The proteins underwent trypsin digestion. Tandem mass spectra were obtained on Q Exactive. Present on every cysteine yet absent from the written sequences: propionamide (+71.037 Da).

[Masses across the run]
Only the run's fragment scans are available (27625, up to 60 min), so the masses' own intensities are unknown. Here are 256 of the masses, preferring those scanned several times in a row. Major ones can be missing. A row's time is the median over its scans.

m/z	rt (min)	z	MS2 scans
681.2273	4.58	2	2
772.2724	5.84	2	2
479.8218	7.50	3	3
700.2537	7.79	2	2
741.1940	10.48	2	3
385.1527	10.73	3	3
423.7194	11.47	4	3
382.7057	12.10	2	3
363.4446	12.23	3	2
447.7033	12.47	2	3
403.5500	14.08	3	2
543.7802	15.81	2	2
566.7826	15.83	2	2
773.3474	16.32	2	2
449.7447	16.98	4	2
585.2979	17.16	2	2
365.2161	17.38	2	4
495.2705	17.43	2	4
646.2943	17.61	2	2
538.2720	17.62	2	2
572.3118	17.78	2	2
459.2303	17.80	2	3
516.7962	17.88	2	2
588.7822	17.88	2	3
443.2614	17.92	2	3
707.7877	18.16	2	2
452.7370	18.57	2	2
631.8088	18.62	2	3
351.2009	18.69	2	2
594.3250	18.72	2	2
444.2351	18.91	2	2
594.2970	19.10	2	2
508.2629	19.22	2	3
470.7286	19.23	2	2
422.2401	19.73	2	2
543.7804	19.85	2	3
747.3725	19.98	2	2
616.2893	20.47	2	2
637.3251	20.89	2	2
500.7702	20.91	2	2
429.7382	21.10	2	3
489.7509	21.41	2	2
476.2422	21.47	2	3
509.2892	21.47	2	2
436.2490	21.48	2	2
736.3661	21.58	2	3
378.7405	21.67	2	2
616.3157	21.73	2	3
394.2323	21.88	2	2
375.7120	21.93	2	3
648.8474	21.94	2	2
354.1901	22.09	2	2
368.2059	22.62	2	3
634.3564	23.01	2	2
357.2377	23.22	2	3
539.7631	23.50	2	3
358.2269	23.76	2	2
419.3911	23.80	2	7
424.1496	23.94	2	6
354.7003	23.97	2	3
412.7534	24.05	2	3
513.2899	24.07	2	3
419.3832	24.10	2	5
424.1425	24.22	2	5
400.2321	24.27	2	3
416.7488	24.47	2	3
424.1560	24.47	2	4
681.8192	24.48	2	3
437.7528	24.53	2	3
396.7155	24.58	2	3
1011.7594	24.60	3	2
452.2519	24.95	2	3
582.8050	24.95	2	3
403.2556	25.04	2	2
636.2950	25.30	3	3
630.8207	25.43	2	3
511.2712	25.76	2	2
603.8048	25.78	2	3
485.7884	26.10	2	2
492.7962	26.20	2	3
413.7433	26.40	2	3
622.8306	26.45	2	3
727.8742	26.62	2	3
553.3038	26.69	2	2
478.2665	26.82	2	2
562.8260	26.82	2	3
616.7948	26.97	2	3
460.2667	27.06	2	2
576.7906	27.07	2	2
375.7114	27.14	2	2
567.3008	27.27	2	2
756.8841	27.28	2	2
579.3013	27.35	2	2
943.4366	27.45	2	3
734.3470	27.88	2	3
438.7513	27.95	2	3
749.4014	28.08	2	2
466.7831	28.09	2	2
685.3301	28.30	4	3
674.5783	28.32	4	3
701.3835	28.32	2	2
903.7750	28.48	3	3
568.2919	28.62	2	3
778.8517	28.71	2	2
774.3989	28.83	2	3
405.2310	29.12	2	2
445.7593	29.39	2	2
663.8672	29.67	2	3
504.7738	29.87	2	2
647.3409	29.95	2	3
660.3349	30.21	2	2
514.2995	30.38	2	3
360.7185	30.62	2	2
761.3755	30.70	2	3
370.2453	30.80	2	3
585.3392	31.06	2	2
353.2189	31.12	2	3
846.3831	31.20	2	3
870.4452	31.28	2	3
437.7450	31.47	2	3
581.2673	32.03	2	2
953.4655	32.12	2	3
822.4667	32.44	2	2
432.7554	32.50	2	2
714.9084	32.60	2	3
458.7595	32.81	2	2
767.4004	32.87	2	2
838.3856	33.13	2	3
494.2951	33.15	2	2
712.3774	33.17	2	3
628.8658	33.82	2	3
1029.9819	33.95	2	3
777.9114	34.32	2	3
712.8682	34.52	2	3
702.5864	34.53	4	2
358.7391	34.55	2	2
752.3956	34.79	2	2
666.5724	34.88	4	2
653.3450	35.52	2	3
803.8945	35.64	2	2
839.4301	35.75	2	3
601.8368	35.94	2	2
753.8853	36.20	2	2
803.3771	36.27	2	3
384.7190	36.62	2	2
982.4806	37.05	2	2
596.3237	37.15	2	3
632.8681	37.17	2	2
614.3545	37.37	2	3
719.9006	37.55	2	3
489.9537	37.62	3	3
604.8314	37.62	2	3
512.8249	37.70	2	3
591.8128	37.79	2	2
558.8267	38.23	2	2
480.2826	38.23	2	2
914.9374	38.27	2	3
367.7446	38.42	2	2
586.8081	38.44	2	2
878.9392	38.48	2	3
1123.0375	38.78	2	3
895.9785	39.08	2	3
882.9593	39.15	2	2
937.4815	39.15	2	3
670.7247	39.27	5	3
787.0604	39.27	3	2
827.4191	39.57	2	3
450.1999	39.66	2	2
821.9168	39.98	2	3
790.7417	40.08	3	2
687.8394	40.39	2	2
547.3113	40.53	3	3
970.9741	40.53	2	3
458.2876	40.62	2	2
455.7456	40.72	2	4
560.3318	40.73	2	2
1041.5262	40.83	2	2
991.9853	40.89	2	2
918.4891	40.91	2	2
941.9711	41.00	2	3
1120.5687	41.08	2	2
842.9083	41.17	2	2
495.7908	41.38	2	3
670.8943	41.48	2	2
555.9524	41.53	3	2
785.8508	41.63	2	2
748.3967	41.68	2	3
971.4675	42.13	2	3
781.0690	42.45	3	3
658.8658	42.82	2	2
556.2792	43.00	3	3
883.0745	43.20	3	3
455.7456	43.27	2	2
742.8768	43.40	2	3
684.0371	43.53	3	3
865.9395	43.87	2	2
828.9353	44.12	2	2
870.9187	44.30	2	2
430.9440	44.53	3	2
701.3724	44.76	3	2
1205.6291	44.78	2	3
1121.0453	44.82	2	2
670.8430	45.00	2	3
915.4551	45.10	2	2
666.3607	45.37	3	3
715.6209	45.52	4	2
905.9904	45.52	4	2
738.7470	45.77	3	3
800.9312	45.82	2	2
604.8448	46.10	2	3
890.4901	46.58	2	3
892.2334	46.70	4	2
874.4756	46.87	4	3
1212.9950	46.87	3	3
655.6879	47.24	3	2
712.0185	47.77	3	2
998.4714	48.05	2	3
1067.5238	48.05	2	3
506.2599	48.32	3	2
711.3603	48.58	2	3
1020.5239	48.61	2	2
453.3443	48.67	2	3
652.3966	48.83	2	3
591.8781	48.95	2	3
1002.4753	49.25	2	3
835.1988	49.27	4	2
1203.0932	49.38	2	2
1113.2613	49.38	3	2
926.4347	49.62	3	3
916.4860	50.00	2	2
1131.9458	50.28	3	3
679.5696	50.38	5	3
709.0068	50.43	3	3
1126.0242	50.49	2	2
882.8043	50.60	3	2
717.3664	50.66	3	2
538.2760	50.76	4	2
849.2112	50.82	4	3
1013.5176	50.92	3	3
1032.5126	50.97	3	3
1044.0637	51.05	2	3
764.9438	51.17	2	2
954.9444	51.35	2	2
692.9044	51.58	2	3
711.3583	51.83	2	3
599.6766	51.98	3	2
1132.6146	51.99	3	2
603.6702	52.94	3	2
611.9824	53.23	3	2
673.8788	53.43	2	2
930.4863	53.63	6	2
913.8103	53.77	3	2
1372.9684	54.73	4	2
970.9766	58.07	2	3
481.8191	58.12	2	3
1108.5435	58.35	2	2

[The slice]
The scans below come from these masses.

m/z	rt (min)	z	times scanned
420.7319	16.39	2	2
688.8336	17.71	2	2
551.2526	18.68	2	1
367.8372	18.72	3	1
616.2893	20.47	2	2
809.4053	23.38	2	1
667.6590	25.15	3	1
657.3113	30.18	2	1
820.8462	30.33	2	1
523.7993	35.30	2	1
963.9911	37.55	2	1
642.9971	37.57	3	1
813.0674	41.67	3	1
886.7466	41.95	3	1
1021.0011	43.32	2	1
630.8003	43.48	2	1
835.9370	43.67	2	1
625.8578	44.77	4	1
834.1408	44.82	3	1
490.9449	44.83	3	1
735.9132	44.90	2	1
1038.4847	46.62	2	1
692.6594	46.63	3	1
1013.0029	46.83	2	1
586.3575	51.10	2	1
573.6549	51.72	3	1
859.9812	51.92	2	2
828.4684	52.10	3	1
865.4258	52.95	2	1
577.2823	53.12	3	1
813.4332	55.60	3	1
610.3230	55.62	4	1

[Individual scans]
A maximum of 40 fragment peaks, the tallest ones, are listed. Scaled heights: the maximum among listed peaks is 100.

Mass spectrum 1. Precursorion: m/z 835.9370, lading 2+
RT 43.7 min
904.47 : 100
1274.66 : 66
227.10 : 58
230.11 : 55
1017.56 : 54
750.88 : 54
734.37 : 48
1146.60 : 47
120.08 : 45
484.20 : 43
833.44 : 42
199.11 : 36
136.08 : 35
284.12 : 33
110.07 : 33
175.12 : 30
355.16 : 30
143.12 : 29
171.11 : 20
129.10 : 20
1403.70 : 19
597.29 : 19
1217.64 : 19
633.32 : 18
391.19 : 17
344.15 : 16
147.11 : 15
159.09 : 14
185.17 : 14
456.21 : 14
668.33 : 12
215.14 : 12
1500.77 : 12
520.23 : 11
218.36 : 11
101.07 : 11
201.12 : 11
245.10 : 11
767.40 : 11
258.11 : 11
Assignments: 904.47 [y8] | 1274.66 [y12] | 227.10 [internal PE] | 1017.56 [y9] | 750.88 [y14++] | 734.37 [y6] | 1146.60 [y10] | 484.20 [internal PEGAE] | 833.44 [y7] | 199.11 [internal PE-CO] | 284.12 [internal PEG] | 175.12 [y1] | 355.16 [internal PEGA] | 143.12 [a2] | 171.11 [b2] | 1403.70 [y13] | 597.29 [internal PEGAEI] | 1217.64 [y11] | 633.32 [y5] | 391.19 [y3] | 215.14 [internal TL] | 1500.77 [y14] | 520.23 [y4] | 201.12 [internal VT] | 767.40 [b8] | 258.11 [internal EGA]
Call: GLPEGAEIAVTLESER
Certainty: firm

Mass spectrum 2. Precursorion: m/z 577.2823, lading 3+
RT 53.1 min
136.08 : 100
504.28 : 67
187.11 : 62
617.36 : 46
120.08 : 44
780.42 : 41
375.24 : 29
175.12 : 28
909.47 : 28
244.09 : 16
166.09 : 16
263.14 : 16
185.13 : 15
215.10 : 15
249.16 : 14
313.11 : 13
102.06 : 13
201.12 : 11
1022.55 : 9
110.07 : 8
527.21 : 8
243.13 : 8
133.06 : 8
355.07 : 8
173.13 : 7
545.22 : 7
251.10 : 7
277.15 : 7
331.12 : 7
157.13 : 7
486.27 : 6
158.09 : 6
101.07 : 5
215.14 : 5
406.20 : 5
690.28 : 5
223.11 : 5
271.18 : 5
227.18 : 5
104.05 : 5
Assignments: 136.08 [immonium Y] | 504.28 [y4] | 187.11 [a2] | 617.36 [y5] | 780.42 [y6] | 375.24 [y3] | 175.12 [y1] | 909.47 [y7] | 244.09 [internal DQ] | 215.10 [b2] | 249.16 [internal YL-CO] | 313.11 [internal DQS-H2O] | 102.06 [immonium E] | 201.12 [internal SL] | 1022.55 [y8] | 527.21 [b5-H2O] | 243.13 [internal LE] | 173.13 [internal SL-CO] | 545.22 [b5] | 251.10 [internal SY] | 277.15 [internal YL] | 331.12 [internal DQS] | 486.27 [y4-H2O] | 158.09 [y1-NH3] | 101.07 [immonium Q] | 215.14 [internal LE-CO] | 406.20 [internal YLE] | 690.28 [b6-H2O] | 223.11 [internal SY-CO] | 271.18 [y2-NH3]
Call: DVDQSYLEYLESLR
Certainty: firm

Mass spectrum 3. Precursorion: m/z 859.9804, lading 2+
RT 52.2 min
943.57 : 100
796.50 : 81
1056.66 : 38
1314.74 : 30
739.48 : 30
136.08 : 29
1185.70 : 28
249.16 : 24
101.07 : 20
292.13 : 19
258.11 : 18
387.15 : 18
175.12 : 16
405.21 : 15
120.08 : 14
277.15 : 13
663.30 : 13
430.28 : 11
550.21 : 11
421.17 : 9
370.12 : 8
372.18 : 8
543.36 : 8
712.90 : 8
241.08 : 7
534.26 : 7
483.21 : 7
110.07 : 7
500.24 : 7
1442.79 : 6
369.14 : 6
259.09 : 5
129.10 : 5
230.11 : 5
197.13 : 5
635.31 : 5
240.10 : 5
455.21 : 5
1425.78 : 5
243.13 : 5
Assignments: 943.57 [y9] | 796.50 [y8] | 1056.66 [y10] | 1314.74 [y12] | 739.48 [y7] | 136.08 [immonium Y] | 1185.70 [y11] | 249.16 [a2] | 101.07 [immonium Q] | 292.13 [internal YQ] | 258.11 [internal QE] | 387.15 [internal QEE] | 175.12 [y1] | 405.21 [b3] | 120.08 [immonium F] | 277.15 [b2] | 663.30 [b5] | 430.28 [y4] | 550.21 [internal YQEE] | 421.17 [internal YQE] | 372.18 [internal EEI] | 543.36 [y5] | 712.90 [y13-H2O++] | 534.26 [b4] | 500.24 [internal QEEI] | 1442.79 [y13] | 369.14 [internal QEE-H2O] | 230.11 [internal QE-CO] | 197.13 [internal PV] | 635.31 [a5] | 240.10 [internal QE-H2O] | 1425.78 [y13-NH3] | 243.13 [internal EI]
Call: IYQEEIFGPVLGVVR
Certainty: firm

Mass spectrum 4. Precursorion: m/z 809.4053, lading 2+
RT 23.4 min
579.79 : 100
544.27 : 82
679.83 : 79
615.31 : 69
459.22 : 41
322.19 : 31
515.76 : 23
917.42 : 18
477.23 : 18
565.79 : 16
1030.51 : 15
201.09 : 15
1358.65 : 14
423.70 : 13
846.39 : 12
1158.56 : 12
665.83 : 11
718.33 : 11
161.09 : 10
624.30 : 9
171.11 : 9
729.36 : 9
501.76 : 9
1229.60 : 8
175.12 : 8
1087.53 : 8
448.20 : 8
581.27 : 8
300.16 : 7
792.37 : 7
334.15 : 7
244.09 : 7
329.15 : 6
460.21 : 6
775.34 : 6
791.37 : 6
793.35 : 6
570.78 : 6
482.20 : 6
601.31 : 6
Assignments: 579.79 [b13++] | 544.27 [b12++] | 679.83 [b15++] | 615.31 [b14++] | 459.22 [b10++] | 515.76 [b11++] | 917.42 [b10] | 1030.51 [b11] | 201.09 [internal AE] | 1358.65 [b15] | 423.70 [b9++] | 846.39 [b9] | 1158.56 [b13] | 718.33 [b7] | 161.09 [y2] | 171.11 [internal LG] | 729.36 [b16++] | 1229.60 [b14] | 1087.53 [b12] | 581.27 [b6] | 300.16 [internal AEV] | 329.15 [internal GAAE] | 775.34 [b8] | 570.78 [b13-H2O++] | 482.20 [b5]
Call: AGTHDVHGAALGAAEVAA
Certainty: firm

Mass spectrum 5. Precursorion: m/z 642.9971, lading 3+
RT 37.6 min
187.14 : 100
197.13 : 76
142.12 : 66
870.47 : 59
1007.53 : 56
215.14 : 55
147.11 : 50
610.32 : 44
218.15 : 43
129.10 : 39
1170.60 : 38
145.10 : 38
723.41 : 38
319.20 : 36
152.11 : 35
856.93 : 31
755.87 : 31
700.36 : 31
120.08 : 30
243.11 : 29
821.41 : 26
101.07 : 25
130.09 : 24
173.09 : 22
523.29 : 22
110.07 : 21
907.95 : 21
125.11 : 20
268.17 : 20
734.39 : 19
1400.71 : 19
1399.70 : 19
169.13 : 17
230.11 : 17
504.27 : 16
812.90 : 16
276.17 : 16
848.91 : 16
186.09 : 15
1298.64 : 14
Assignments: 187.14 [a2] | 197.13 [b2-H2O] | 870.47 [y8] | 1007.53 [y9] | 215.14 [b2] | 147.11 [y1] | 610.32 [y6] | 218.15 [y2] | 129.10 [y1-H2O] | 1170.60 [y10] | 145.10 [internal TA-CO] | 723.41 [y7] | 319.20 [y3] | 856.93 [y15++] | 755.87 [y13-NH3++] | 700.36 [y12++] | 120.08 [immonium F] | 243.11 [internal NQ] | 821.41 [y14++] | 101.07 [immonium Q] | 130.09 [y1-NH3] | 173.09 [internal TA] | 523.29 [y5] | 110.07 [immonium H] | 268.17 [b3-H2O] | 1400.71 [y12 iso1] | 1399.70 [y12] | 230.11 [internal QT] | 504.27 [y9++] | 186.09 [internal AN] | 1298.64 [y11]
Call: LTANQTQYHFLSGFTAK
Certainty: firm

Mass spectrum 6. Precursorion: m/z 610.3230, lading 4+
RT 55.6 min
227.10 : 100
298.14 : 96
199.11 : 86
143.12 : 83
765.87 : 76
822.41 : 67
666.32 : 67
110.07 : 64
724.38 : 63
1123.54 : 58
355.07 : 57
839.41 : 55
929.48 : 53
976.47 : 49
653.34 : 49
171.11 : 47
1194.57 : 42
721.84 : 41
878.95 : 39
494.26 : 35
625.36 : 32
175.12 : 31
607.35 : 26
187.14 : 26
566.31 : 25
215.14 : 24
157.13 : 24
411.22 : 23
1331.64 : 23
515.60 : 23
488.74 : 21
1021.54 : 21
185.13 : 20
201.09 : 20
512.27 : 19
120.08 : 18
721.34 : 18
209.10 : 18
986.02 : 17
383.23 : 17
Assignments: 227.10 [internal PE] | 298.14 [internal APE] | 199.11 [internal PE-CO] | 143.12 [a2] | 765.87 [y13++] | 822.41 [y14++] | 666.32 [y11++] | 110.07 [immonium H] | 724.38 [y6] | 1123.54 [y9] | 839.41 [y7] | 929.48 [y16++] | 976.47 [y8] | 653.34 [y5] | 171.11 [b2] | 1194.57 [y10] | 721.84 [y12-NH3++] | 878.95 [y15++] | 625.36 [internal PEALTL] | 175.12 [y1] | 187.14 [internal LT-CO] | 566.31 [y4] | 215.14 [internal LT] | 157.13 [internal AL-CO] | 411.22 [internal PEAL] | 1331.64 [y11] | 488.74 [y8++] | 1021.54 [y18++] | 185.13 [internal AL] | 201.09 [internal EA] | 512.27 [internal PEALT] | 120.08 [immonium F] | 721.34 [y12-H2O++] | 209.10 [internal HA] | 986.02 [y17++]
Call: VAPEALTLLAQHAFHDASFMLR
Certainty: firm

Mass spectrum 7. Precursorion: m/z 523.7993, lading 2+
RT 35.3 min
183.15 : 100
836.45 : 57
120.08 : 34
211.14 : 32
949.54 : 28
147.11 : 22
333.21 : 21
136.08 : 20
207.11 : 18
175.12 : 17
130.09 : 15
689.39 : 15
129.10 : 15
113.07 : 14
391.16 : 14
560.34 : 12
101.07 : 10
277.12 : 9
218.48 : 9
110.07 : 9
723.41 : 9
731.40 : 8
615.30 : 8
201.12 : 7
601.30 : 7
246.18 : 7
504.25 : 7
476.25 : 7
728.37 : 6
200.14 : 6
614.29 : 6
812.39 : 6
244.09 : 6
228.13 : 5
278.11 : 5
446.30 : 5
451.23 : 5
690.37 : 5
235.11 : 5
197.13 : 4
Assignments: 183.15 [a2] | 836.45 [y7] | 120.08 [immonium F] | 211.14 [b2] | 949.54 [y8] | 147.11 [y1] | 333.21 [y3] | 130.09 [y1-NH3] | 689.39 [y6] | 129.10 [y1-H2O] | 391.16 [internal FEN] | 560.34 [y5] | 277.12 [internal FE] | 201.12 [internal IS] | 601.30 [b5] | 246.18 [y2] | 504.25 [internal LFEN] | 200.14 [internal NI-CO] | 244.09 [internal EN] | 228.13 [internal NI] | 446.30 [y4]
Call: PLFENISVK
Certainty: firm

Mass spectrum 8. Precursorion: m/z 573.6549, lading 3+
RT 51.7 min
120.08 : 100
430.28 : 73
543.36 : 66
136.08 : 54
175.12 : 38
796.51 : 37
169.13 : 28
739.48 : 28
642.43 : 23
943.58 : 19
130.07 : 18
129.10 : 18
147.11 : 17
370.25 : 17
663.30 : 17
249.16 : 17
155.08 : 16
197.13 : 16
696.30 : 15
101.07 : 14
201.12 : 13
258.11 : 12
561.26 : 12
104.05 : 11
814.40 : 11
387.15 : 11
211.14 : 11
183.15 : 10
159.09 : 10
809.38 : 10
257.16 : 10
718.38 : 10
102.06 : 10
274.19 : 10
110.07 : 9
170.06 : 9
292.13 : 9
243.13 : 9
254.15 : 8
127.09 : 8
Same neutral mass as scan 3, in a different charge state and at about the same time. The peaks in common include that scan's b5, y1, y4, y5, y7, y8 and y9.
Assignments: 120.08 [immonium F] | 430.28 [y4] | 543.36 [y5] | 136.08 [immonium Y] | 175.12 [y1] | 796.51 [y8] | 169.13 [internal PV-CO] | 739.48 [y7] | 642.43 [y6] | 943.58 [y9] | 370.25 [y7++] | 663.30 [b5] | 249.16 [a2] | 155.08 [internal GP] | 197.13 [internal PV] | 101.07 [immonium Q] | 258.11 [internal QE] | 387.15 [internal QEE] | 257.16 [y2-NH3] | 102.06 [immonium E] | 274.19 [y2] | 292.13 [internal YQ] | 243.13 [internal EI] | 254.15 [internal GPV] | 127.09 [internal GP-CO]
Call: IYQEEIFGPVLGVVR
Certainty: firm

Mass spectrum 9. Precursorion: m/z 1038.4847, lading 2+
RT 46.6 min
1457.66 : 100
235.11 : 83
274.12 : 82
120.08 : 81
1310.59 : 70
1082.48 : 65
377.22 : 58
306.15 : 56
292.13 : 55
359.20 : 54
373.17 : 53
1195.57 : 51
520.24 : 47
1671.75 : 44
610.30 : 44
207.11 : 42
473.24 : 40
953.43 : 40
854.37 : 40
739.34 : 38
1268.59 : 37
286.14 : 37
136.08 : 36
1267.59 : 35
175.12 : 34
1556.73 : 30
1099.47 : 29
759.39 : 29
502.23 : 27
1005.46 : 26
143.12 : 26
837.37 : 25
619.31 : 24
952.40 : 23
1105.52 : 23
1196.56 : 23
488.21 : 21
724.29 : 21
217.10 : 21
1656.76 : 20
Assignments: 1457.66 [y12] | 235.11 [b2] | 274.12 [b3-H2O] | 120.08 [immonium F] | 1310.59 [y11] | 1082.48 [y9] | 292.13 [b3] | 359.20 [y3] | 373.17 [internal SGID] | 1195.57 [y10] | 520.24 [b5] | 1671.75 [y14] | 610.30 [y5] | 207.11 [a2] | 473.24 [y4] | 953.43 [y8] | 854.37 [y7] | 739.34 [y6] | 286.14 [internal GID] | 1556.73 [y13] | 502.23 [b5-H2O] | 619.31 [b6] | 1105.52 [b10-H2O] | 217.10 [b2-H2O]
Call: FSGIDVFDIEVDEHNPDK
Certainty: firm
Likely co-fragmented peptide: YAALCDVYVMDAFGTAHR (2+), giving 175.12 [y1] | 306.15 [b3] | 759.39 [y7] | 1005.46 [y9] | 1267.59 [y11]

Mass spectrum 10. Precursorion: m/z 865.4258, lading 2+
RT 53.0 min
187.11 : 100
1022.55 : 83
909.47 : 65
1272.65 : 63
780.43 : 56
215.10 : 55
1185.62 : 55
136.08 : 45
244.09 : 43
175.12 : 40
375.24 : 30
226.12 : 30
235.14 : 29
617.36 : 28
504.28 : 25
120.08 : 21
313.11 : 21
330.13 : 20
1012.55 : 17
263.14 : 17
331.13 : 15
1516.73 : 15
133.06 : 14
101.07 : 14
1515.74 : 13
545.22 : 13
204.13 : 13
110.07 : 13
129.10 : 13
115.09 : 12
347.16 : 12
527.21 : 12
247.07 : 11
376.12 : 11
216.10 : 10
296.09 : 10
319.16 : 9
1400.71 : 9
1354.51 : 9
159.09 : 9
The same neutral mass as scan 2, in a different charge state and at about the same time. The peaks in common include that scan's b5, y1, y3, y4, y5, y6, y7 and y8.
Assignments: 187.11 [a2] | 1022.55 [y8] | 909.47 [y7] | 1272.65 [y10] | 780.43 [y6] | 215.10 [b2] | 1185.62 [y9] | 136.08 [immonium Y] | 244.09 [internal DQ] | 175.12 [y1] | 375.24 [y3] | 617.36 [y5] | 504.28 [y4] | 313.11 [internal DQS-H2O] | 330.13 [b3] | 331.13 [internal DQS] | 1516.73 [y12 iso1] | 101.07 [immonium Q] | 1515.74 [y12] | 545.22 [b5] | 527.21 [b5-H2O] | 216.10 [internal QS] | 1400.71 [y11]
Call: DVDQSYLEYLESLR
Certainty: good

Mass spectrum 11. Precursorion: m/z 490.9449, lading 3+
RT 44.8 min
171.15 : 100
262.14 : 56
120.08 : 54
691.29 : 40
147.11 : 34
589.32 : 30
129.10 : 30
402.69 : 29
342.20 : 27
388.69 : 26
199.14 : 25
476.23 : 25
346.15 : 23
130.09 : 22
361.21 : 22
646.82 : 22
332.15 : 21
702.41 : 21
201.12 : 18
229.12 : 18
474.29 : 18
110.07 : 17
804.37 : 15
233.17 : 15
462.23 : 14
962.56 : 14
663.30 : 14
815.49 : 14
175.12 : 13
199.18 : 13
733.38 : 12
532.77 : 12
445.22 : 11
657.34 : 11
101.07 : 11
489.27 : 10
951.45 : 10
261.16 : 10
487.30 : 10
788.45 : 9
Assignments: 171.15 [a2] | 147.11 [y1] | 129.10 [y1-H2O] | 199.14 [b2] | 130.09 [y1-NH3] | 733.38 [y7]
Call: VVGGAAGLIEEVAASK
Certainty: tentative
Likely co-fragmented peptide: VVSGGTHNHLFLLDLVDK (4+), giving 262.14 [y2] | 361.21 [y3] | 474.29 [y4] | 589.32 [y5] | 702.41 [y6] | 815.49 [y7] | 962.56 [y8]

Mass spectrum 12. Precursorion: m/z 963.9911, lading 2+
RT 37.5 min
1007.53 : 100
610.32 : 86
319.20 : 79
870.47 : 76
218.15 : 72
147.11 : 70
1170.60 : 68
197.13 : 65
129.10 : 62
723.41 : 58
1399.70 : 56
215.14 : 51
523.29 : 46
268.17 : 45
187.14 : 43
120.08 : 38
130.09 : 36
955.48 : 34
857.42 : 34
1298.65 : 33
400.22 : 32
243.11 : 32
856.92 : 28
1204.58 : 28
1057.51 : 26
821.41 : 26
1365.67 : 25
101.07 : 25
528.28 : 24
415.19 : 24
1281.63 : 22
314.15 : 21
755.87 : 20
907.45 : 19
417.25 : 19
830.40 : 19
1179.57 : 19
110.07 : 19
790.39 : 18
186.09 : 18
Same neutral mass as scan 5, at another charge and at about the same time. Shared peaks include scan 5's y7, y8, y9, y10, y11, y12, y14++ and y15++.
Assignments: 1007.53 [y9] | 610.32 [y6] | 319.20 [y3] | 870.47 [y8] | 218.15 [y2] | 147.11 [y1] | 1170.60 [y10] | 197.13 [b2-H2O] | 129.10 [y1-H2O] | 723.41 [y7] | 1399.70 [y12] | 215.14 [b2] | 523.29 [y5] | 268.17 [b3-H2O] | 187.14 [a2] | 120.08 [immonium F] | 130.09 [y1-NH3] | 955.48 [precursor-NH3++] | 857.42 [y15++ iso1] | 1298.65 [y11] | 400.22 [b4] | 243.11 [internal NQ] | 856.92 [y15++] | 1204.58 [b10] | 1057.51 [b9] | 821.41 [y14++] | 101.07 [immonium Q] | 528.28 [b5] | 415.19 [internal TANQ] | 1281.63 [y11-NH3] | 314.15 [internal ANQ] | 755.87 [y13-NH3++] | 907.45 [y16++] | 110.07 [immonium H] | 186.09 [internal AN]
Call: LTANQTQYHFLSGFTAK
Certainty: firm

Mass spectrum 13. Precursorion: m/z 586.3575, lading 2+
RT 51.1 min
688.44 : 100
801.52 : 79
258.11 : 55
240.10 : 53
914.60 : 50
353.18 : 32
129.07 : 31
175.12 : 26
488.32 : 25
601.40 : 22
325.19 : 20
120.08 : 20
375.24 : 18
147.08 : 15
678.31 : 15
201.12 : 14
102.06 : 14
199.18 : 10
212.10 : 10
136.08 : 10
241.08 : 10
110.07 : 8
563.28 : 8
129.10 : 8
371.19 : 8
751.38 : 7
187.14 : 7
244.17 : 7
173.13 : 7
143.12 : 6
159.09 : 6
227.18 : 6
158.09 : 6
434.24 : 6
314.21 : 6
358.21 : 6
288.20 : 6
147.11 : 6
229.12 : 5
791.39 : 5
Assignments: 688.44 [y6] | 801.52 [y7] | 258.11 [b2] | 240.10 [b2-H2O] | 914.60 [y8] | 353.18 [b3-H2O] | 175.12 [y1] | 488.32 [y4] | 601.40 [y5] | 375.24 [y3] | 201.12 [internal LS] | 102.06 [a1] | 199.18 [internal IL-CO] | 241.08 [b2-NH3] | 371.19 [b3] | 173.13 [internal LS-CO] | 227.18 [internal IL] | 158.09 [y1-NH3] | 314.21 [internal ILS] | 358.21 [y3-NH3] | 288.20 [y2]
Call: EQILSLLSLR
Certainty: firm

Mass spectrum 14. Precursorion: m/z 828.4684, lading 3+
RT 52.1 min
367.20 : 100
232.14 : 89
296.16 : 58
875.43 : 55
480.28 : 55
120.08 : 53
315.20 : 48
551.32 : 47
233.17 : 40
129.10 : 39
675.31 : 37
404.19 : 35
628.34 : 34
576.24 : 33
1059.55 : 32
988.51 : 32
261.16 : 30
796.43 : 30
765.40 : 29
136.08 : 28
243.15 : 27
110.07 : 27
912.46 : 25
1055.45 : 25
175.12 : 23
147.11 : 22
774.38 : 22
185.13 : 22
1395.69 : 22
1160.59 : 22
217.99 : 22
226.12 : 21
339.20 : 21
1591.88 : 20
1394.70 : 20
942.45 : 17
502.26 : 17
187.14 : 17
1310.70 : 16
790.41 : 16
Assignments: 367.20 [b4] | 296.16 [b3] | 480.28 [b5] | 120.08 [immonium F] | 315.20 [y3] | 551.32 [b6] | 129.10 [y1-H2O] | 628.34 [y7] | 796.43 [y16++] | 765.40 [y8] | 243.15 [internal NK] | 110.07 [immonium H] | 912.46 [y9] | 147.11 [y1] | 185.13 [internal AL] | 226.12 [internal QP] | 339.20 [a4] | 1591.88 [y16] | 1310.70 [y13]
Call: (pyro)-QALALAVNKPAIIDAVFHGAGQPAK
Certainty: good

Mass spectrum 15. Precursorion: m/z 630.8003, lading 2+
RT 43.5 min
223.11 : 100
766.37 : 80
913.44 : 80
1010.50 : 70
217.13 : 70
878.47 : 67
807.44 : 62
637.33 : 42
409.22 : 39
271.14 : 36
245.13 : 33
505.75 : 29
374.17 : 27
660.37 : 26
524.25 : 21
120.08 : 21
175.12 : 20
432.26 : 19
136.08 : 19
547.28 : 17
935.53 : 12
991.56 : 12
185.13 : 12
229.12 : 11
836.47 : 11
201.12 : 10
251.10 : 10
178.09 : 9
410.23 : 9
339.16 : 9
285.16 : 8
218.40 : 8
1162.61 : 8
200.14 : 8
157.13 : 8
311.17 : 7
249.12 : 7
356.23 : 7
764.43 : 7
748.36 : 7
Assignments: 223.11 [a2] | 766.37 [y6] | 913.44 [y7] | 1010.50 [y8] | 217.13 [internal PF-CO] | 637.33 [y5] | 409.22 [y3] | 245.13 [internal PF] | 505.75 [y8++] | 374.17 [internal PFE] | 524.25 [y4] | 120.08 [immonium F] | 175.12 [y1] | 136.08 [immonium Y] | 229.12 [internal ID] | 201.12 [internal ID-CO] | 251.10 [b2] | 748.36 [y6-H2O]
Call: SYPFEIDSFR
Certainty: firm
Likely co-fragmented peptide: VGNLAFLDVTGR (2+), giving 271.14 [b3] | 432.26 [y4] | 547.28 [y5] | 660.37 [y6] | 807.44 [y7] | 878.47 [y8] | 991.56 [y9]

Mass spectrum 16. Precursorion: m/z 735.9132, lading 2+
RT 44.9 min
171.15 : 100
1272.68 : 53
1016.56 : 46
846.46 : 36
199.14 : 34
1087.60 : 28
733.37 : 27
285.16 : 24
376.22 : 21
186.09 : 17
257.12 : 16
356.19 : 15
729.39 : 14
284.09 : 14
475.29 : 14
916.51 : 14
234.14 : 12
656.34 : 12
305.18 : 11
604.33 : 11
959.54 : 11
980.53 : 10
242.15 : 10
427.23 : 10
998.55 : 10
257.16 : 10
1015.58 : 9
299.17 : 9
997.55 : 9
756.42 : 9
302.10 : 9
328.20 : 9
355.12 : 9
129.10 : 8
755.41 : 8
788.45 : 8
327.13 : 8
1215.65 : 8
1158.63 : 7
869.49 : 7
Assignments: 171.15 [a2] | 1272.68 [y14] | 1016.56 [y10] | 846.46 [y8] | 199.14 [b2] | 1087.60 [y11] | 733.37 [y7] | 285.16 [internal VGGA] | 376.22 [y4] | 186.09 [internal GGA] | 257.12 [internal GGAA] | 475.29 [y5] | 234.14 [y2] | 305.18 [y3] | 604.33 [y6] | 959.54 [y9] | 242.15 [internal AGL] | 998.55 [y10-H2O] | 129.10 [y1-H2O] | 1215.65 [y13] | 1158.63 [y12]
Call: VVGGAAGLIEEVAASK
Certainty: firm

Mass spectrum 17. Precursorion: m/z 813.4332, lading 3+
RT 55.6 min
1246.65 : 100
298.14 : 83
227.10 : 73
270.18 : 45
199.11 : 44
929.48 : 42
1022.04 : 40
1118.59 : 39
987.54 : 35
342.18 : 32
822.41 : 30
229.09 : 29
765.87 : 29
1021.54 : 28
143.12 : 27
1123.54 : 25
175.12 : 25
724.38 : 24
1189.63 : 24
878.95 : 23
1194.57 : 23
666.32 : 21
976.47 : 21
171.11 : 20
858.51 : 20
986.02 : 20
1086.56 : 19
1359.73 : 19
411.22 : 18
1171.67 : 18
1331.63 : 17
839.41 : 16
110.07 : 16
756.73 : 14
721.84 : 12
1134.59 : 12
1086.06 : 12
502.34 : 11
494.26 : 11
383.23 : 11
Same neutral mass as scan 6, at another charge and at about the same time. Recurring here: scan 6's y11, y11++, y13++, y14++, y15++, y16++, y17++ and y18++.
Assignments: 298.14 [internal APE] | 929.48 [y16++] | 1022.04 [y18++ iso1] | 822.41 [y14++] | 765.87 [y13++] | 1021.54 [y18++] | 143.12 [a2] | 1123.54 [y9] | 175.12 [y1] | 724.38 [y6] | 878.95 [y15++] | 1194.57 [y10] | 666.32 [y11++] | 976.47 [y8] | 171.11 [b2] | 986.02 [y17++] | 1086.56 [y19++ iso1] | 411.22 [internal PEAL] | 1331.63 [y11] | 839.41 [y7] | 110.07 [immonium H] | 756.73 [y20+++] | 721.84 [y12-NH3++] | 1134.59 [y20++] | 1086.06 [y19++]
Call: VAPEALTLLAQHAFHDASFMLR
Certainty: firm

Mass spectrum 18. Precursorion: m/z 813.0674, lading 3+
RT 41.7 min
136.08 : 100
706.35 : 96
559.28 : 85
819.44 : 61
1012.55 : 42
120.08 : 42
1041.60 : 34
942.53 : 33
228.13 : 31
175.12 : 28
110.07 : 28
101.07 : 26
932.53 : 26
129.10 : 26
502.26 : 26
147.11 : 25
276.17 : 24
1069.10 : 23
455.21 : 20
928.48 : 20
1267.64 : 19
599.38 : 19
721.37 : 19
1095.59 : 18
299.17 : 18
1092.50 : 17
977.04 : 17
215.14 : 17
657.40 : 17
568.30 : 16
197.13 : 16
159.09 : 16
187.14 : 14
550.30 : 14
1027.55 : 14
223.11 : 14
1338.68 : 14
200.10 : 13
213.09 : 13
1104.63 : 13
Assignments: 136.08 [immonium Y] | 706.35 [y6] | 559.28 [y5] | 819.44 [y7] | 120.08 [immonium F] | 228.13 [a3] | 175.12 [y1] | 110.07 [immonium H] | 101.07 [immonium Q] | 932.53 [y8] | 502.26 [y4] | 276.17 [y2] | 1267.64 [y11] | 721.37 [b8] | 1095.59 [y9] | 1338.68 [y12] | 200.10 [internal QA]
Call: GTPAHSAVSYQAGDYLLFGPETR
Certainty: firm

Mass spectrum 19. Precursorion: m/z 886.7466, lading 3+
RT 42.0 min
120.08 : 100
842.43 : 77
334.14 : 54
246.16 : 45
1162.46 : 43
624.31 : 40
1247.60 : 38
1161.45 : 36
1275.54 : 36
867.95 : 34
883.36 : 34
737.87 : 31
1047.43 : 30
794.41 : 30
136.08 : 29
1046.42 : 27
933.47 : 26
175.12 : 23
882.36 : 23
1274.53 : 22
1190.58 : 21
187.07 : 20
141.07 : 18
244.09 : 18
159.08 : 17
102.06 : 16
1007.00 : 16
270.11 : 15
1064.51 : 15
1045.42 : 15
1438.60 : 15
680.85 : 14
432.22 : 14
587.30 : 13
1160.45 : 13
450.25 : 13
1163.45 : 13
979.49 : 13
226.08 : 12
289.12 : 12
Assignments: 120.08 [immonium F] | 842.43 [y8] | 624.31 [y12++] | 1247.60 [y12] | 867.95 [y16++] | 737.87 [y14++] | 794.41 [y15++] | 933.47 [y17++] | 175.12 [y1] | 1190.58 [y11] | 141.07 [b2-H2O] | 244.09 [internal EN] | 159.08 [b2] | 102.06 [immonium E] | 1007.00 [y18++] | 270.11 [b3-H2O] | 1064.51 [y19++] | 680.85 [y13++] | 587.30 [y5] | 450.25 [y4] | 979.49 [y9] | 226.08 [internal EN-H2O]
Call: GTENEDFMFLNLGPNHPSAHGAFR
Certainty: firm
Likely co-fragmented peptide: DAFYLDYGYDDADAR (2+), giving 187.07 [b2] | 246.16 [y2] | 334.14 [b3] | 432.22 [y4] | 882.36 [y8] | 1045.42 [y9] | 1160.45 [y10]

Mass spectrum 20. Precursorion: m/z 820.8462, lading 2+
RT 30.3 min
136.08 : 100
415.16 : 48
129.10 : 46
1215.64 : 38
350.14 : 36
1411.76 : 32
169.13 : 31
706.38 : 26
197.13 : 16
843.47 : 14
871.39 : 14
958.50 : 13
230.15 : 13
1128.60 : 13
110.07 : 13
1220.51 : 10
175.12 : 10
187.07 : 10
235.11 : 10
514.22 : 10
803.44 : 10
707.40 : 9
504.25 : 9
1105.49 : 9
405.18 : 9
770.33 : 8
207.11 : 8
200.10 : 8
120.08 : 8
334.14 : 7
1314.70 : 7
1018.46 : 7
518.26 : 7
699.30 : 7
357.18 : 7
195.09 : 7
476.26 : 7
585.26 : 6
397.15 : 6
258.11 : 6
Assignments: 136.08 [immonium Y] | 415.16 [y4] | 350.14 [b3] | 871.39 [y9] | 110.07 [immonium H] | 1220.51 [y12] | 187.07 [b2] | 235.11 [internal YA] | 514.22 [y5] | 1105.49 [y11] | 207.11 [internal YA-CO] | 120.08 [immonium F] | 1018.46 [y10] | 699.30 [y7] | 195.09 [internal HG] | 585.26 [y6] | 397.15 [y4-H2O]
Call: ADYADSFTANAVHGSD
Certainty: firm

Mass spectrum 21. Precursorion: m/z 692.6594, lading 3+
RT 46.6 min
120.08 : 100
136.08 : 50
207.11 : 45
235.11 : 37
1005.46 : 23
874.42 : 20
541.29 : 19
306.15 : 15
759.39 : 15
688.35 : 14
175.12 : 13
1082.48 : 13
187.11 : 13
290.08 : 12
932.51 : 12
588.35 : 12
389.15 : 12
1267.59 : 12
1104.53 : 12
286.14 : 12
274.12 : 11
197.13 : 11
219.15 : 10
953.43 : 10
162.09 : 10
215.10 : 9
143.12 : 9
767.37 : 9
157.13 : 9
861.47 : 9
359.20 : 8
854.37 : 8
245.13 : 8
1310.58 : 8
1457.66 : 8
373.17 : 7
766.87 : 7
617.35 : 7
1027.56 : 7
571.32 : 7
Same neutral mass as scan 9, at another charge and at about the same time. Shared peaks include that scan's b2, y3, y7, y8, y9, y11 and y12.
Assignments: 120.08 [immonium F] | 207.11 [a2] | 235.11 [b2] | 1082.48 [y9] | 286.14 [internal GID] | 274.12 [b3-H2O] | 953.43 [y8] | 359.20 [y3] | 854.37 [y7] | 1310.58 [y11] | 1457.66 [y12] | 373.17 [internal SGID]
Call: FSGIDVFDIEVDEHNPDK
Certainty: good

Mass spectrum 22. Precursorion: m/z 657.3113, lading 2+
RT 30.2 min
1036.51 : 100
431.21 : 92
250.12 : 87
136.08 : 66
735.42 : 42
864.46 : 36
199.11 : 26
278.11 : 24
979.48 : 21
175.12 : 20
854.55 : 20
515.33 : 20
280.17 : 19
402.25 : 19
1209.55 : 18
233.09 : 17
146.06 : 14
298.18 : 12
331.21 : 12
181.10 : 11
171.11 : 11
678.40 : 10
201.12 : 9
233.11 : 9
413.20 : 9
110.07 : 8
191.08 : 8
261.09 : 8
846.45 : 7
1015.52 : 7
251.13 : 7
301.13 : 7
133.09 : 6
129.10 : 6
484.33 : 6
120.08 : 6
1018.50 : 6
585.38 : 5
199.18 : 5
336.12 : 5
Assignments: 1036.51 [y10] | 250.12 [a2] | 136.08 [immonium Y] | 735.42 [y7] | 864.46 [y8] | 278.11 [b2] | 979.48 [y9] | 175.12 [y1] | 515.33 [y5] | 402.25 [y4] | 331.21 [y3] | 678.40 [y6] | 261.09 [b2-NH3] | 846.45 [y8-H2O] | 1018.50 [y10-H2O] | 336.12 [internal YGD]
Call: NYGDEGYLAGVR
Certainty: firm

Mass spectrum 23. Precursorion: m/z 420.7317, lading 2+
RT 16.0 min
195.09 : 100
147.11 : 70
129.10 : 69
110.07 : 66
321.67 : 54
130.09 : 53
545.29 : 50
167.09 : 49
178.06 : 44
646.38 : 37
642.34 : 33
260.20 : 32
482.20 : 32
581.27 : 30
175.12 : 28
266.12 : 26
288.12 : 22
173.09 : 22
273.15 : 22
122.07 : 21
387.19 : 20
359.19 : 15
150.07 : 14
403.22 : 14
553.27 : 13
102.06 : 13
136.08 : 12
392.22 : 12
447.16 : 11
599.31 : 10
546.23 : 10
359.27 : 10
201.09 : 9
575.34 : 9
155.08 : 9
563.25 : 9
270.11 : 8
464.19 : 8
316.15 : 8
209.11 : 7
Assignments: 195.09 [b2] | 147.11 [y1] | 129.10 [y1-H2O] | 110.07 [immonium H] | 130.09 [y1-NH3] | 167.09 [a2] | 646.38 [y6] | 260.20 [y2] | 482.20 [b5] | 581.27 [b6] | 266.12 [b3] | 288.12 [internal AES] | 173.09 [internal AE-CO] | 387.19 [internal AESV] | 553.27 [a6] | 102.06 [immonium E] | 359.27 [y3] | 201.09 [internal AE] | 575.34 [y5] | 563.25 [b6-H2O] | 270.11 [internal AES-H2O] | 464.19 [b5-H2O] | 316.15 [internal ESV]
Call: HGAESVIK
Certainty: good
Competing matches: GHAESVIK - speculative
The order of two neighbouring residues is in doubt.

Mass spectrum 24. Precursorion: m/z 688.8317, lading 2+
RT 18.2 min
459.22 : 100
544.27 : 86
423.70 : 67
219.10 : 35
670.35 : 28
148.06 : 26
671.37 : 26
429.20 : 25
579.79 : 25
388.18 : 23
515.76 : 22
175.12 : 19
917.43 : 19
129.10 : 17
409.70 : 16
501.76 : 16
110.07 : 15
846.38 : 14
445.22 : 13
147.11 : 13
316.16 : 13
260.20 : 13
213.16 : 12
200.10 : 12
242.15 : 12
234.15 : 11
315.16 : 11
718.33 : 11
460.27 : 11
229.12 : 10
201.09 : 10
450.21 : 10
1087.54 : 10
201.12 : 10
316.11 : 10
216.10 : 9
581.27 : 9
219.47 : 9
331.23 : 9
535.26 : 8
Relative to scan 4, the neutral mass is about 241.15 Da lighter. The peaks in common include that scan's b7, b9, b9++, b10, b10++, b11++, b12++ and b13++.
Assignments: 459.22 [b10++] | 544.27 [b12++] | 423.70 [b9++] | 219.10 [y2] | 148.06 [y1] | 579.79 [b13++] | 388.18 [b8++] | 515.76 [b11++] | 917.43 [b10] | 110.07 [immonium H] | 846.38 [b9] | 200.10 [internal GAA] | 242.15 [internal ALG] | 718.33 [b7] | 201.09 [y2-H2O] | 450.21 [b10-H2O++] | 581.27 [b6] | 535.26 [b12-H2O++]
Call: AGTHDVHGAALGAAE
Certainty: firm

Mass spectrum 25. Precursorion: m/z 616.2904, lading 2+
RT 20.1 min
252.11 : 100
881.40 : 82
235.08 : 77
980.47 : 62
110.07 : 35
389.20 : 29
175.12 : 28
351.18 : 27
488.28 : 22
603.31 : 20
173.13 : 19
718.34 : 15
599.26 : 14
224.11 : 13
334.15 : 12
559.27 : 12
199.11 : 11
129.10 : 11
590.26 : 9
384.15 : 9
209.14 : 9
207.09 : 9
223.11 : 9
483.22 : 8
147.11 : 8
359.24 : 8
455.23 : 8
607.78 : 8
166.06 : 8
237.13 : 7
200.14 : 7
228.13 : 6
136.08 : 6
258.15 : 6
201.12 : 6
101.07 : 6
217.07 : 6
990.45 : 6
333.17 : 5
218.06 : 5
Assignments: 252.11 [b2] | 881.40 [y7] | 235.08 [b2-NH3] | 980.47 [y8] | 110.07 [immonium H] | 175.12 [y1] | 351.18 [b3] | 488.28 [y4] | 603.31 [y5] | 718.34 [y6] | 224.11 [a2] | 334.15 [b3-NH3] | 559.27 [y9++] | 209.14 [internal HV-CO] | 359.24 [y3] | 607.78 [precursor-NH3++] | 237.13 [internal HV] | 136.08 [immonium Y] | 333.17 [b3-H2O]
Call: NHVYDDEALR
Certainty: firm

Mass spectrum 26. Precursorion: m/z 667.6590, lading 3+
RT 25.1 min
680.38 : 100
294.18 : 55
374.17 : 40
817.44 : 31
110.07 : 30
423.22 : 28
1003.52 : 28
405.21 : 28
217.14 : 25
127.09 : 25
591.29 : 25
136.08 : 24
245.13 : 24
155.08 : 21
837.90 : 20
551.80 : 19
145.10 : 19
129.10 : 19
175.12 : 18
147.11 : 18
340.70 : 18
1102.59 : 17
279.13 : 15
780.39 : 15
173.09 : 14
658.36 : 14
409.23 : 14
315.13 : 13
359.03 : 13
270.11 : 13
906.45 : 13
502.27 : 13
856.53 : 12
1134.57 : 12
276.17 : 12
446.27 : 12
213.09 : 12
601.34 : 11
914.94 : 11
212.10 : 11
Assignments: 680.38 [y6] | 817.44 [y7] | 110.07 [immonium H] | 1003.52 [y8] | 591.29 [y15+++] | 155.08 [b2-H2O] | 837.90 [y14++] | 551.80 [y9++] | 145.10 [a2] | 175.12 [y1] | 340.70 [y6++] | 1102.59 [y9] | 780.39 [y13++] | 173.09 [b2] | 658.36 [y11++] | 409.23 [y7++] | 270.11 [internal GPD] | 502.27 [y8++] | 276.17 [y2] | 446.27 [y4] | 213.09 [internal PD] | 601.34 [y10++] | 914.94 [y16++] | 212.10 [b3-H2O]
Call: ATGPDDENVVWHPHAVTR
Certainty: firm

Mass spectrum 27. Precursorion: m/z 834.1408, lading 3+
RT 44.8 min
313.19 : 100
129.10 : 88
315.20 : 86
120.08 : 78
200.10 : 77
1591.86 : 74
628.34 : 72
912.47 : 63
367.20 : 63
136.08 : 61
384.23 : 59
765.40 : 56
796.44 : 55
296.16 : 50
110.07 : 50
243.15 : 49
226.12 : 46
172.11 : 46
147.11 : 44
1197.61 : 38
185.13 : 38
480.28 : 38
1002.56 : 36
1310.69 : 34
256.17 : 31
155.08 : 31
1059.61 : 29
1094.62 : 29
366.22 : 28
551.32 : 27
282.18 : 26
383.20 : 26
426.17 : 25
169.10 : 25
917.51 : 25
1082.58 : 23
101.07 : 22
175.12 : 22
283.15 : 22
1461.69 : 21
Compared with scan 14, this peptide measures about 17.02 Da heavier. Recurring here: scan 14's y1, y3, y7, y8, y9, y13, y16 and y16++. Moved by the same mass: that scan's b3 to 313.19, b4 to 384.23.
Assignments: 313.19 [b3] | 129.10 [y1-H2O] | 315.20 [y3] | 120.08 [immonium F] | 200.10 [b2] | 1591.86 [y16] | 628.34 [y7] | 912.47 [y9] | 367.20 [b4-NH3] | 384.23 [b4] | 765.40 [y8] | 796.44 [y16++] | 296.16 [b3-NH3] | 110.07 [immonium H] | 243.15 [internal NK] | 226.12 [internal QP] | 172.11 [a2] | 147.11 [y1] | 1197.61 [y12] | 185.13 [internal AL] | 480.28 [b5-NH3] | 1002.56 [y20++] | 1310.69 [y13] | 256.17 [internal ALA] | 1094.62 [y22++] | 366.22 [b4-H2O] | 551.32 [b6-NH3] | 282.18 [internal PAI] | 383.20 [y8++] | 169.10 [internal PA] | 917.51 [y18++] | 1082.58 [y11] | 101.07 [a1]
Call: QALALAVNKPAIIDAVFHGAGQPAK
Certainty: firm

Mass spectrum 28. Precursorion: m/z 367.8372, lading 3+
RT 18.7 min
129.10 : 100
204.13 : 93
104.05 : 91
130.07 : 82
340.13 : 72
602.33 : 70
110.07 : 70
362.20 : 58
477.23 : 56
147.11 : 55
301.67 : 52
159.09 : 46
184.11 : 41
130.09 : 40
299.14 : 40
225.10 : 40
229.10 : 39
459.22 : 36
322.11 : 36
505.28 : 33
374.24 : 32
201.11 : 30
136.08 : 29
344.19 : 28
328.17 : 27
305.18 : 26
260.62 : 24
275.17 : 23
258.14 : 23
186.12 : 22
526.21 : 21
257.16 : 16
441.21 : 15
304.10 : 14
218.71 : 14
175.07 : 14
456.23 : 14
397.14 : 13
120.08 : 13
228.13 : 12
Assignments: 129.10 [y1-H2O] | 204.13 [y2] | 340.13 [b3] | 110.07 [immonium H] | 362.20 [y4] | 477.23 [y5] | 147.11 [y1] | 159.09 [immonium W] | 130.09 [y1-NH3] | 225.10 [internal SH] | 459.22 [y5-H2O] | 322.11 [b3-H2O] | 344.19 [y4-H2O] | 305.18 [y3] | 186.12 [y2-H2O] | 526.21 [b4] | 175.07 [a2]
Call: DSHWVDGTGK
Certainty: firm

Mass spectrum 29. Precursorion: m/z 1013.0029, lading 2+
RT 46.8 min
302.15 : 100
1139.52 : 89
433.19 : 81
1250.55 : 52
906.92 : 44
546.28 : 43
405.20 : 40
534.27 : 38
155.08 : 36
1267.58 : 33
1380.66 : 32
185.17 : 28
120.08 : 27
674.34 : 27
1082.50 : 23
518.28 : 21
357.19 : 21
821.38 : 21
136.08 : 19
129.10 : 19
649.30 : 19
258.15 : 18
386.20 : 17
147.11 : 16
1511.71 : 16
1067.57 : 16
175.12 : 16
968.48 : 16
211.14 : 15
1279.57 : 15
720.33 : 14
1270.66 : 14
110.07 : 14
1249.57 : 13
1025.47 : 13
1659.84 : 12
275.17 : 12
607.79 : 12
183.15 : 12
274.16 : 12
Assignments: 302.15 [internal PGF] | 1139.52 [y11] | 433.19 [internal PGFM] | 1250.55 [y12-NH3] | 906.92 [y17++] | 546.28 [internal PGFMI] | 534.27 [y4] | 155.08 [internal PG] | 1267.58 [y12] | 1380.66 [y13] | 185.17 [a2] | 120.08 [immonium F] | 674.34 [internal PGFMIQ] | 1082.50 [y10] | 821.38 [y7] | 129.10 [y1-H2O] | 649.30 [y5] | 258.15 [y2-NH3] | 386.20 [y3-NH3] | 147.11 [y1] | 1511.71 [y14] | 211.14 [internal IP] | 720.33 [y6] | 1249.57 [y12-H2O] | 1025.47 [y9] | 275.17 [y2] | 183.15 [internal IP-CO]
Call: VIPGFMIQGGGFTADMQQK
Certainty: firm

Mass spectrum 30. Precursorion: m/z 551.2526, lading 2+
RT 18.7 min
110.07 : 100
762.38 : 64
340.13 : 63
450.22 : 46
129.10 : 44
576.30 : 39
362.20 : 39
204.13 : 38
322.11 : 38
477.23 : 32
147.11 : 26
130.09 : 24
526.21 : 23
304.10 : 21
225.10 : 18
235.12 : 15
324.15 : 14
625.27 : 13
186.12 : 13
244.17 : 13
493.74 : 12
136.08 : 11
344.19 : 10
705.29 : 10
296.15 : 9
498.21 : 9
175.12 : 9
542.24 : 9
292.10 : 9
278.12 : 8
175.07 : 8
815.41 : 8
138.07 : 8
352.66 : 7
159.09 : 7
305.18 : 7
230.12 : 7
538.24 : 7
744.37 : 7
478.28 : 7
The same neutral mass as scan 28, in a different charge state and at about the same time. Recurring here: that scan's b3, b4, y1, y2, y3, y4 and y5.
Assignments: 110.07 [immonium H] | 762.38 [y7] | 340.13 [b3] | 450.22 [y8++] | 129.10 [y1-H2O] | 576.30 [y6] | 362.20 [y4] | 204.13 [y2] | 322.11 [b3-H2O] | 477.23 [y5] | 147.11 [y1] | 130.09 [y1-NH3] | 526.21 [b4] | 225.10 [internal SH] | 324.15 [internal HW] | 625.27 [b5] | 186.12 [y2-H2O] | 493.74 [y9++] | 344.19 [y4-H2O] | 296.15 [internal HW-CO] | 498.21 [a4] | 542.24 [precursor-H2O++] | 175.07 [a2] | 159.09 [immonium W] | 305.18 [y3] | 230.12 [y5-H2O++] | 538.24 [internal HWVD] | 744.37 [y7-H2O]
Call: DSHWVDGTGK
Certainty: firm

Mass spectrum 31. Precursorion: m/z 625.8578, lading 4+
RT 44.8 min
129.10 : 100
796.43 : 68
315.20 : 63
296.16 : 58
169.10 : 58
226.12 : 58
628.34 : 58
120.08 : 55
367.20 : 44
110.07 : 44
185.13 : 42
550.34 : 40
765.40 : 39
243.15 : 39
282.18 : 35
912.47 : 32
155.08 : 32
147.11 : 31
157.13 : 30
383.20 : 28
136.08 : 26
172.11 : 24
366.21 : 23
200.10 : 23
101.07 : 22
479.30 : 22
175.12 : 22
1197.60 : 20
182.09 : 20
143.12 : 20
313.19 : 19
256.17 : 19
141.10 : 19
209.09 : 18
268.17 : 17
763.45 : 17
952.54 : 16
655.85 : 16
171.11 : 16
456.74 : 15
Same neutral mass as scan 27, at another charge and at about the same time. Recurring here: that scan's y1, y3, y7, y8, y8++, y9, y12 and y16++.
Assignments: 129.10 [y1-H2O] | 796.43 [y16++] | 315.20 [y3] | 296.16 [b3-NH3] | 169.10 [internal PA] | 226.12 [internal QP] | 628.34 [y7] | 120.08 [immonium F] | 367.20 [b4-NH3] | 110.07 [immonium H] | 185.13 [internal AL] | 550.34 [b6-H2O] | 765.40 [y8] | 243.15 [internal NK] | 282.18 [internal PAI] | 912.47 [y9] | 147.11 [y1] | 157.13 [internal AL-CO] | 383.20 [y8++] | 172.11 [a2] | 366.21 [b4-H2O] | 200.10 [b2] | 101.07 [a1] | 479.30 [b5-H2O] | 1197.60 [y12] | 182.09 [b2-H2O] | 143.12 [internal AV-CO] | 313.19 [b3] | 256.17 [internal ALA] | 141.10 [internal PA-CO] | 763.45 [b8-H2O] | 655.85 [y13++] | 171.11 [internal AV] | 456.74 [y9++]
Call: QALALAVNKPAIIDAVFHGAGQPAK
Certainty: good

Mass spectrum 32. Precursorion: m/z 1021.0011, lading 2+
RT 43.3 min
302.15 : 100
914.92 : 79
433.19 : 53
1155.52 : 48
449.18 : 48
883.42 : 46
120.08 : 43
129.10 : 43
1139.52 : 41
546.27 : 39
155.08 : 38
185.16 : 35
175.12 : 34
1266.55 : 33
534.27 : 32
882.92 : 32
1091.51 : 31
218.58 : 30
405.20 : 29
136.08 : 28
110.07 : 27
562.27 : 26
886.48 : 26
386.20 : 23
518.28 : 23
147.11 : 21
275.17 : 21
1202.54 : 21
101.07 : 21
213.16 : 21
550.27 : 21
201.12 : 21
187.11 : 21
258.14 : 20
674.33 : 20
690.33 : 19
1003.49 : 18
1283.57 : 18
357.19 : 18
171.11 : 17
Compared with scan 29, this peptide measures about 16.00 Da heavier. Shared peaks include that scan's y1 and y2. Moved by the same mass, divided by the ion's charge: that scan's y4 to 550.27, y11 to 1155.52, y12 to 1283.57, y17++ to 914.92.
Assignments: 302.15 [internal PGF] | 914.92 [y17++] | 433.19 [internal PGFM] | 1155.52 [y11] | 883.42 [y17-CH4SO++ iso1] | 120.08 [immonium F] | 129.10 [y1-H2O] | 546.27 [internal PGFMI] | 185.16 [a2] | 1266.55 [y12-NH3] | 882.92 [y17-CH4SO++] | 1091.51 [y11-CH4SO] | 886.48 [b8] | 386.20 [y3-NH3] | 147.11 [y1] | 275.17 [y2] | 101.07 [immonium Q] | 213.16 [b2] | 550.27 [y4] | 258.14 [y2-NH3] | 674.33 [internal PGFMIQ] | 1283.57 [y12]
Call: VIPGFMIQGGGFTADM(ox)QQK
Certainty: good

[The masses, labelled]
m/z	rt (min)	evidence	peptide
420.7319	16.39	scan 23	HGAESVIK
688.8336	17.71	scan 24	AGTHDVHGAALGAAE
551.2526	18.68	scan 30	DSHWVDGTGK
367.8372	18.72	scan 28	DSHWVDGTGK
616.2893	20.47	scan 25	NHVYDDEALR
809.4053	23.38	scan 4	AGTHDVHGAALGAAEVAA
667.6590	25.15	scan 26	ATGPDDENVVWHPHAVTR
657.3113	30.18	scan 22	NYGDEGYLAGVR
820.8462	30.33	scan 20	ADYADSFTANAVHGSD
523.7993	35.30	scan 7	PLFENISVK
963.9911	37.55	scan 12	LTANQTQYHFLSGFTAK
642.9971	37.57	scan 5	LTANQTQYHFLSGFTAK
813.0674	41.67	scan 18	GTPAHSAVSYQAGDYLLFGPETR
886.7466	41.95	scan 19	GTENEDFMFLNLGPNHPSAHGAFR
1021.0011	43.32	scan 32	VIPGFMIQGGGFTADM(ox)QQK
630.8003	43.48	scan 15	SYPFEIDSFR
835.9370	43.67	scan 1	GLPEGAEIAVTLESER
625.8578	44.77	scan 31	QALALAVNKPAIIDAVFHGAGQPAK
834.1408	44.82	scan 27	QALALAVNKPAIIDAVFHGAGQPAK
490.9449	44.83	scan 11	VVGGAAGLIEEVAASK (uncertain)
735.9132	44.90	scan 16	VVGGAAGLIEEVAASK
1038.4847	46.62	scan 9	FSGIDVFDIEVDEHNPDK
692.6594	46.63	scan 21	FSGIDVFDIEVDEHNPDK
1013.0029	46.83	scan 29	VIPGFMIQGGGFTADMQQK
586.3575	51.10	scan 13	EQILSLLSLR
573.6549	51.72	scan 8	IYQEEIFGPVLGVVR
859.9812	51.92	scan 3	IYQEEIFGPVLGVVR
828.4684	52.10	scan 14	(pyro)-QALALAVNKPAIIDAVFHGAGQPAK
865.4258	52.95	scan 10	DVDQSYLEYLESLR
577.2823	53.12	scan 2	DVDQSYLEYLESLR
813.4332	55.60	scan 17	VAPEALTLLAQHAFHDASFMLR
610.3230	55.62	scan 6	VAPEALTLLAQHAFHDASFMLR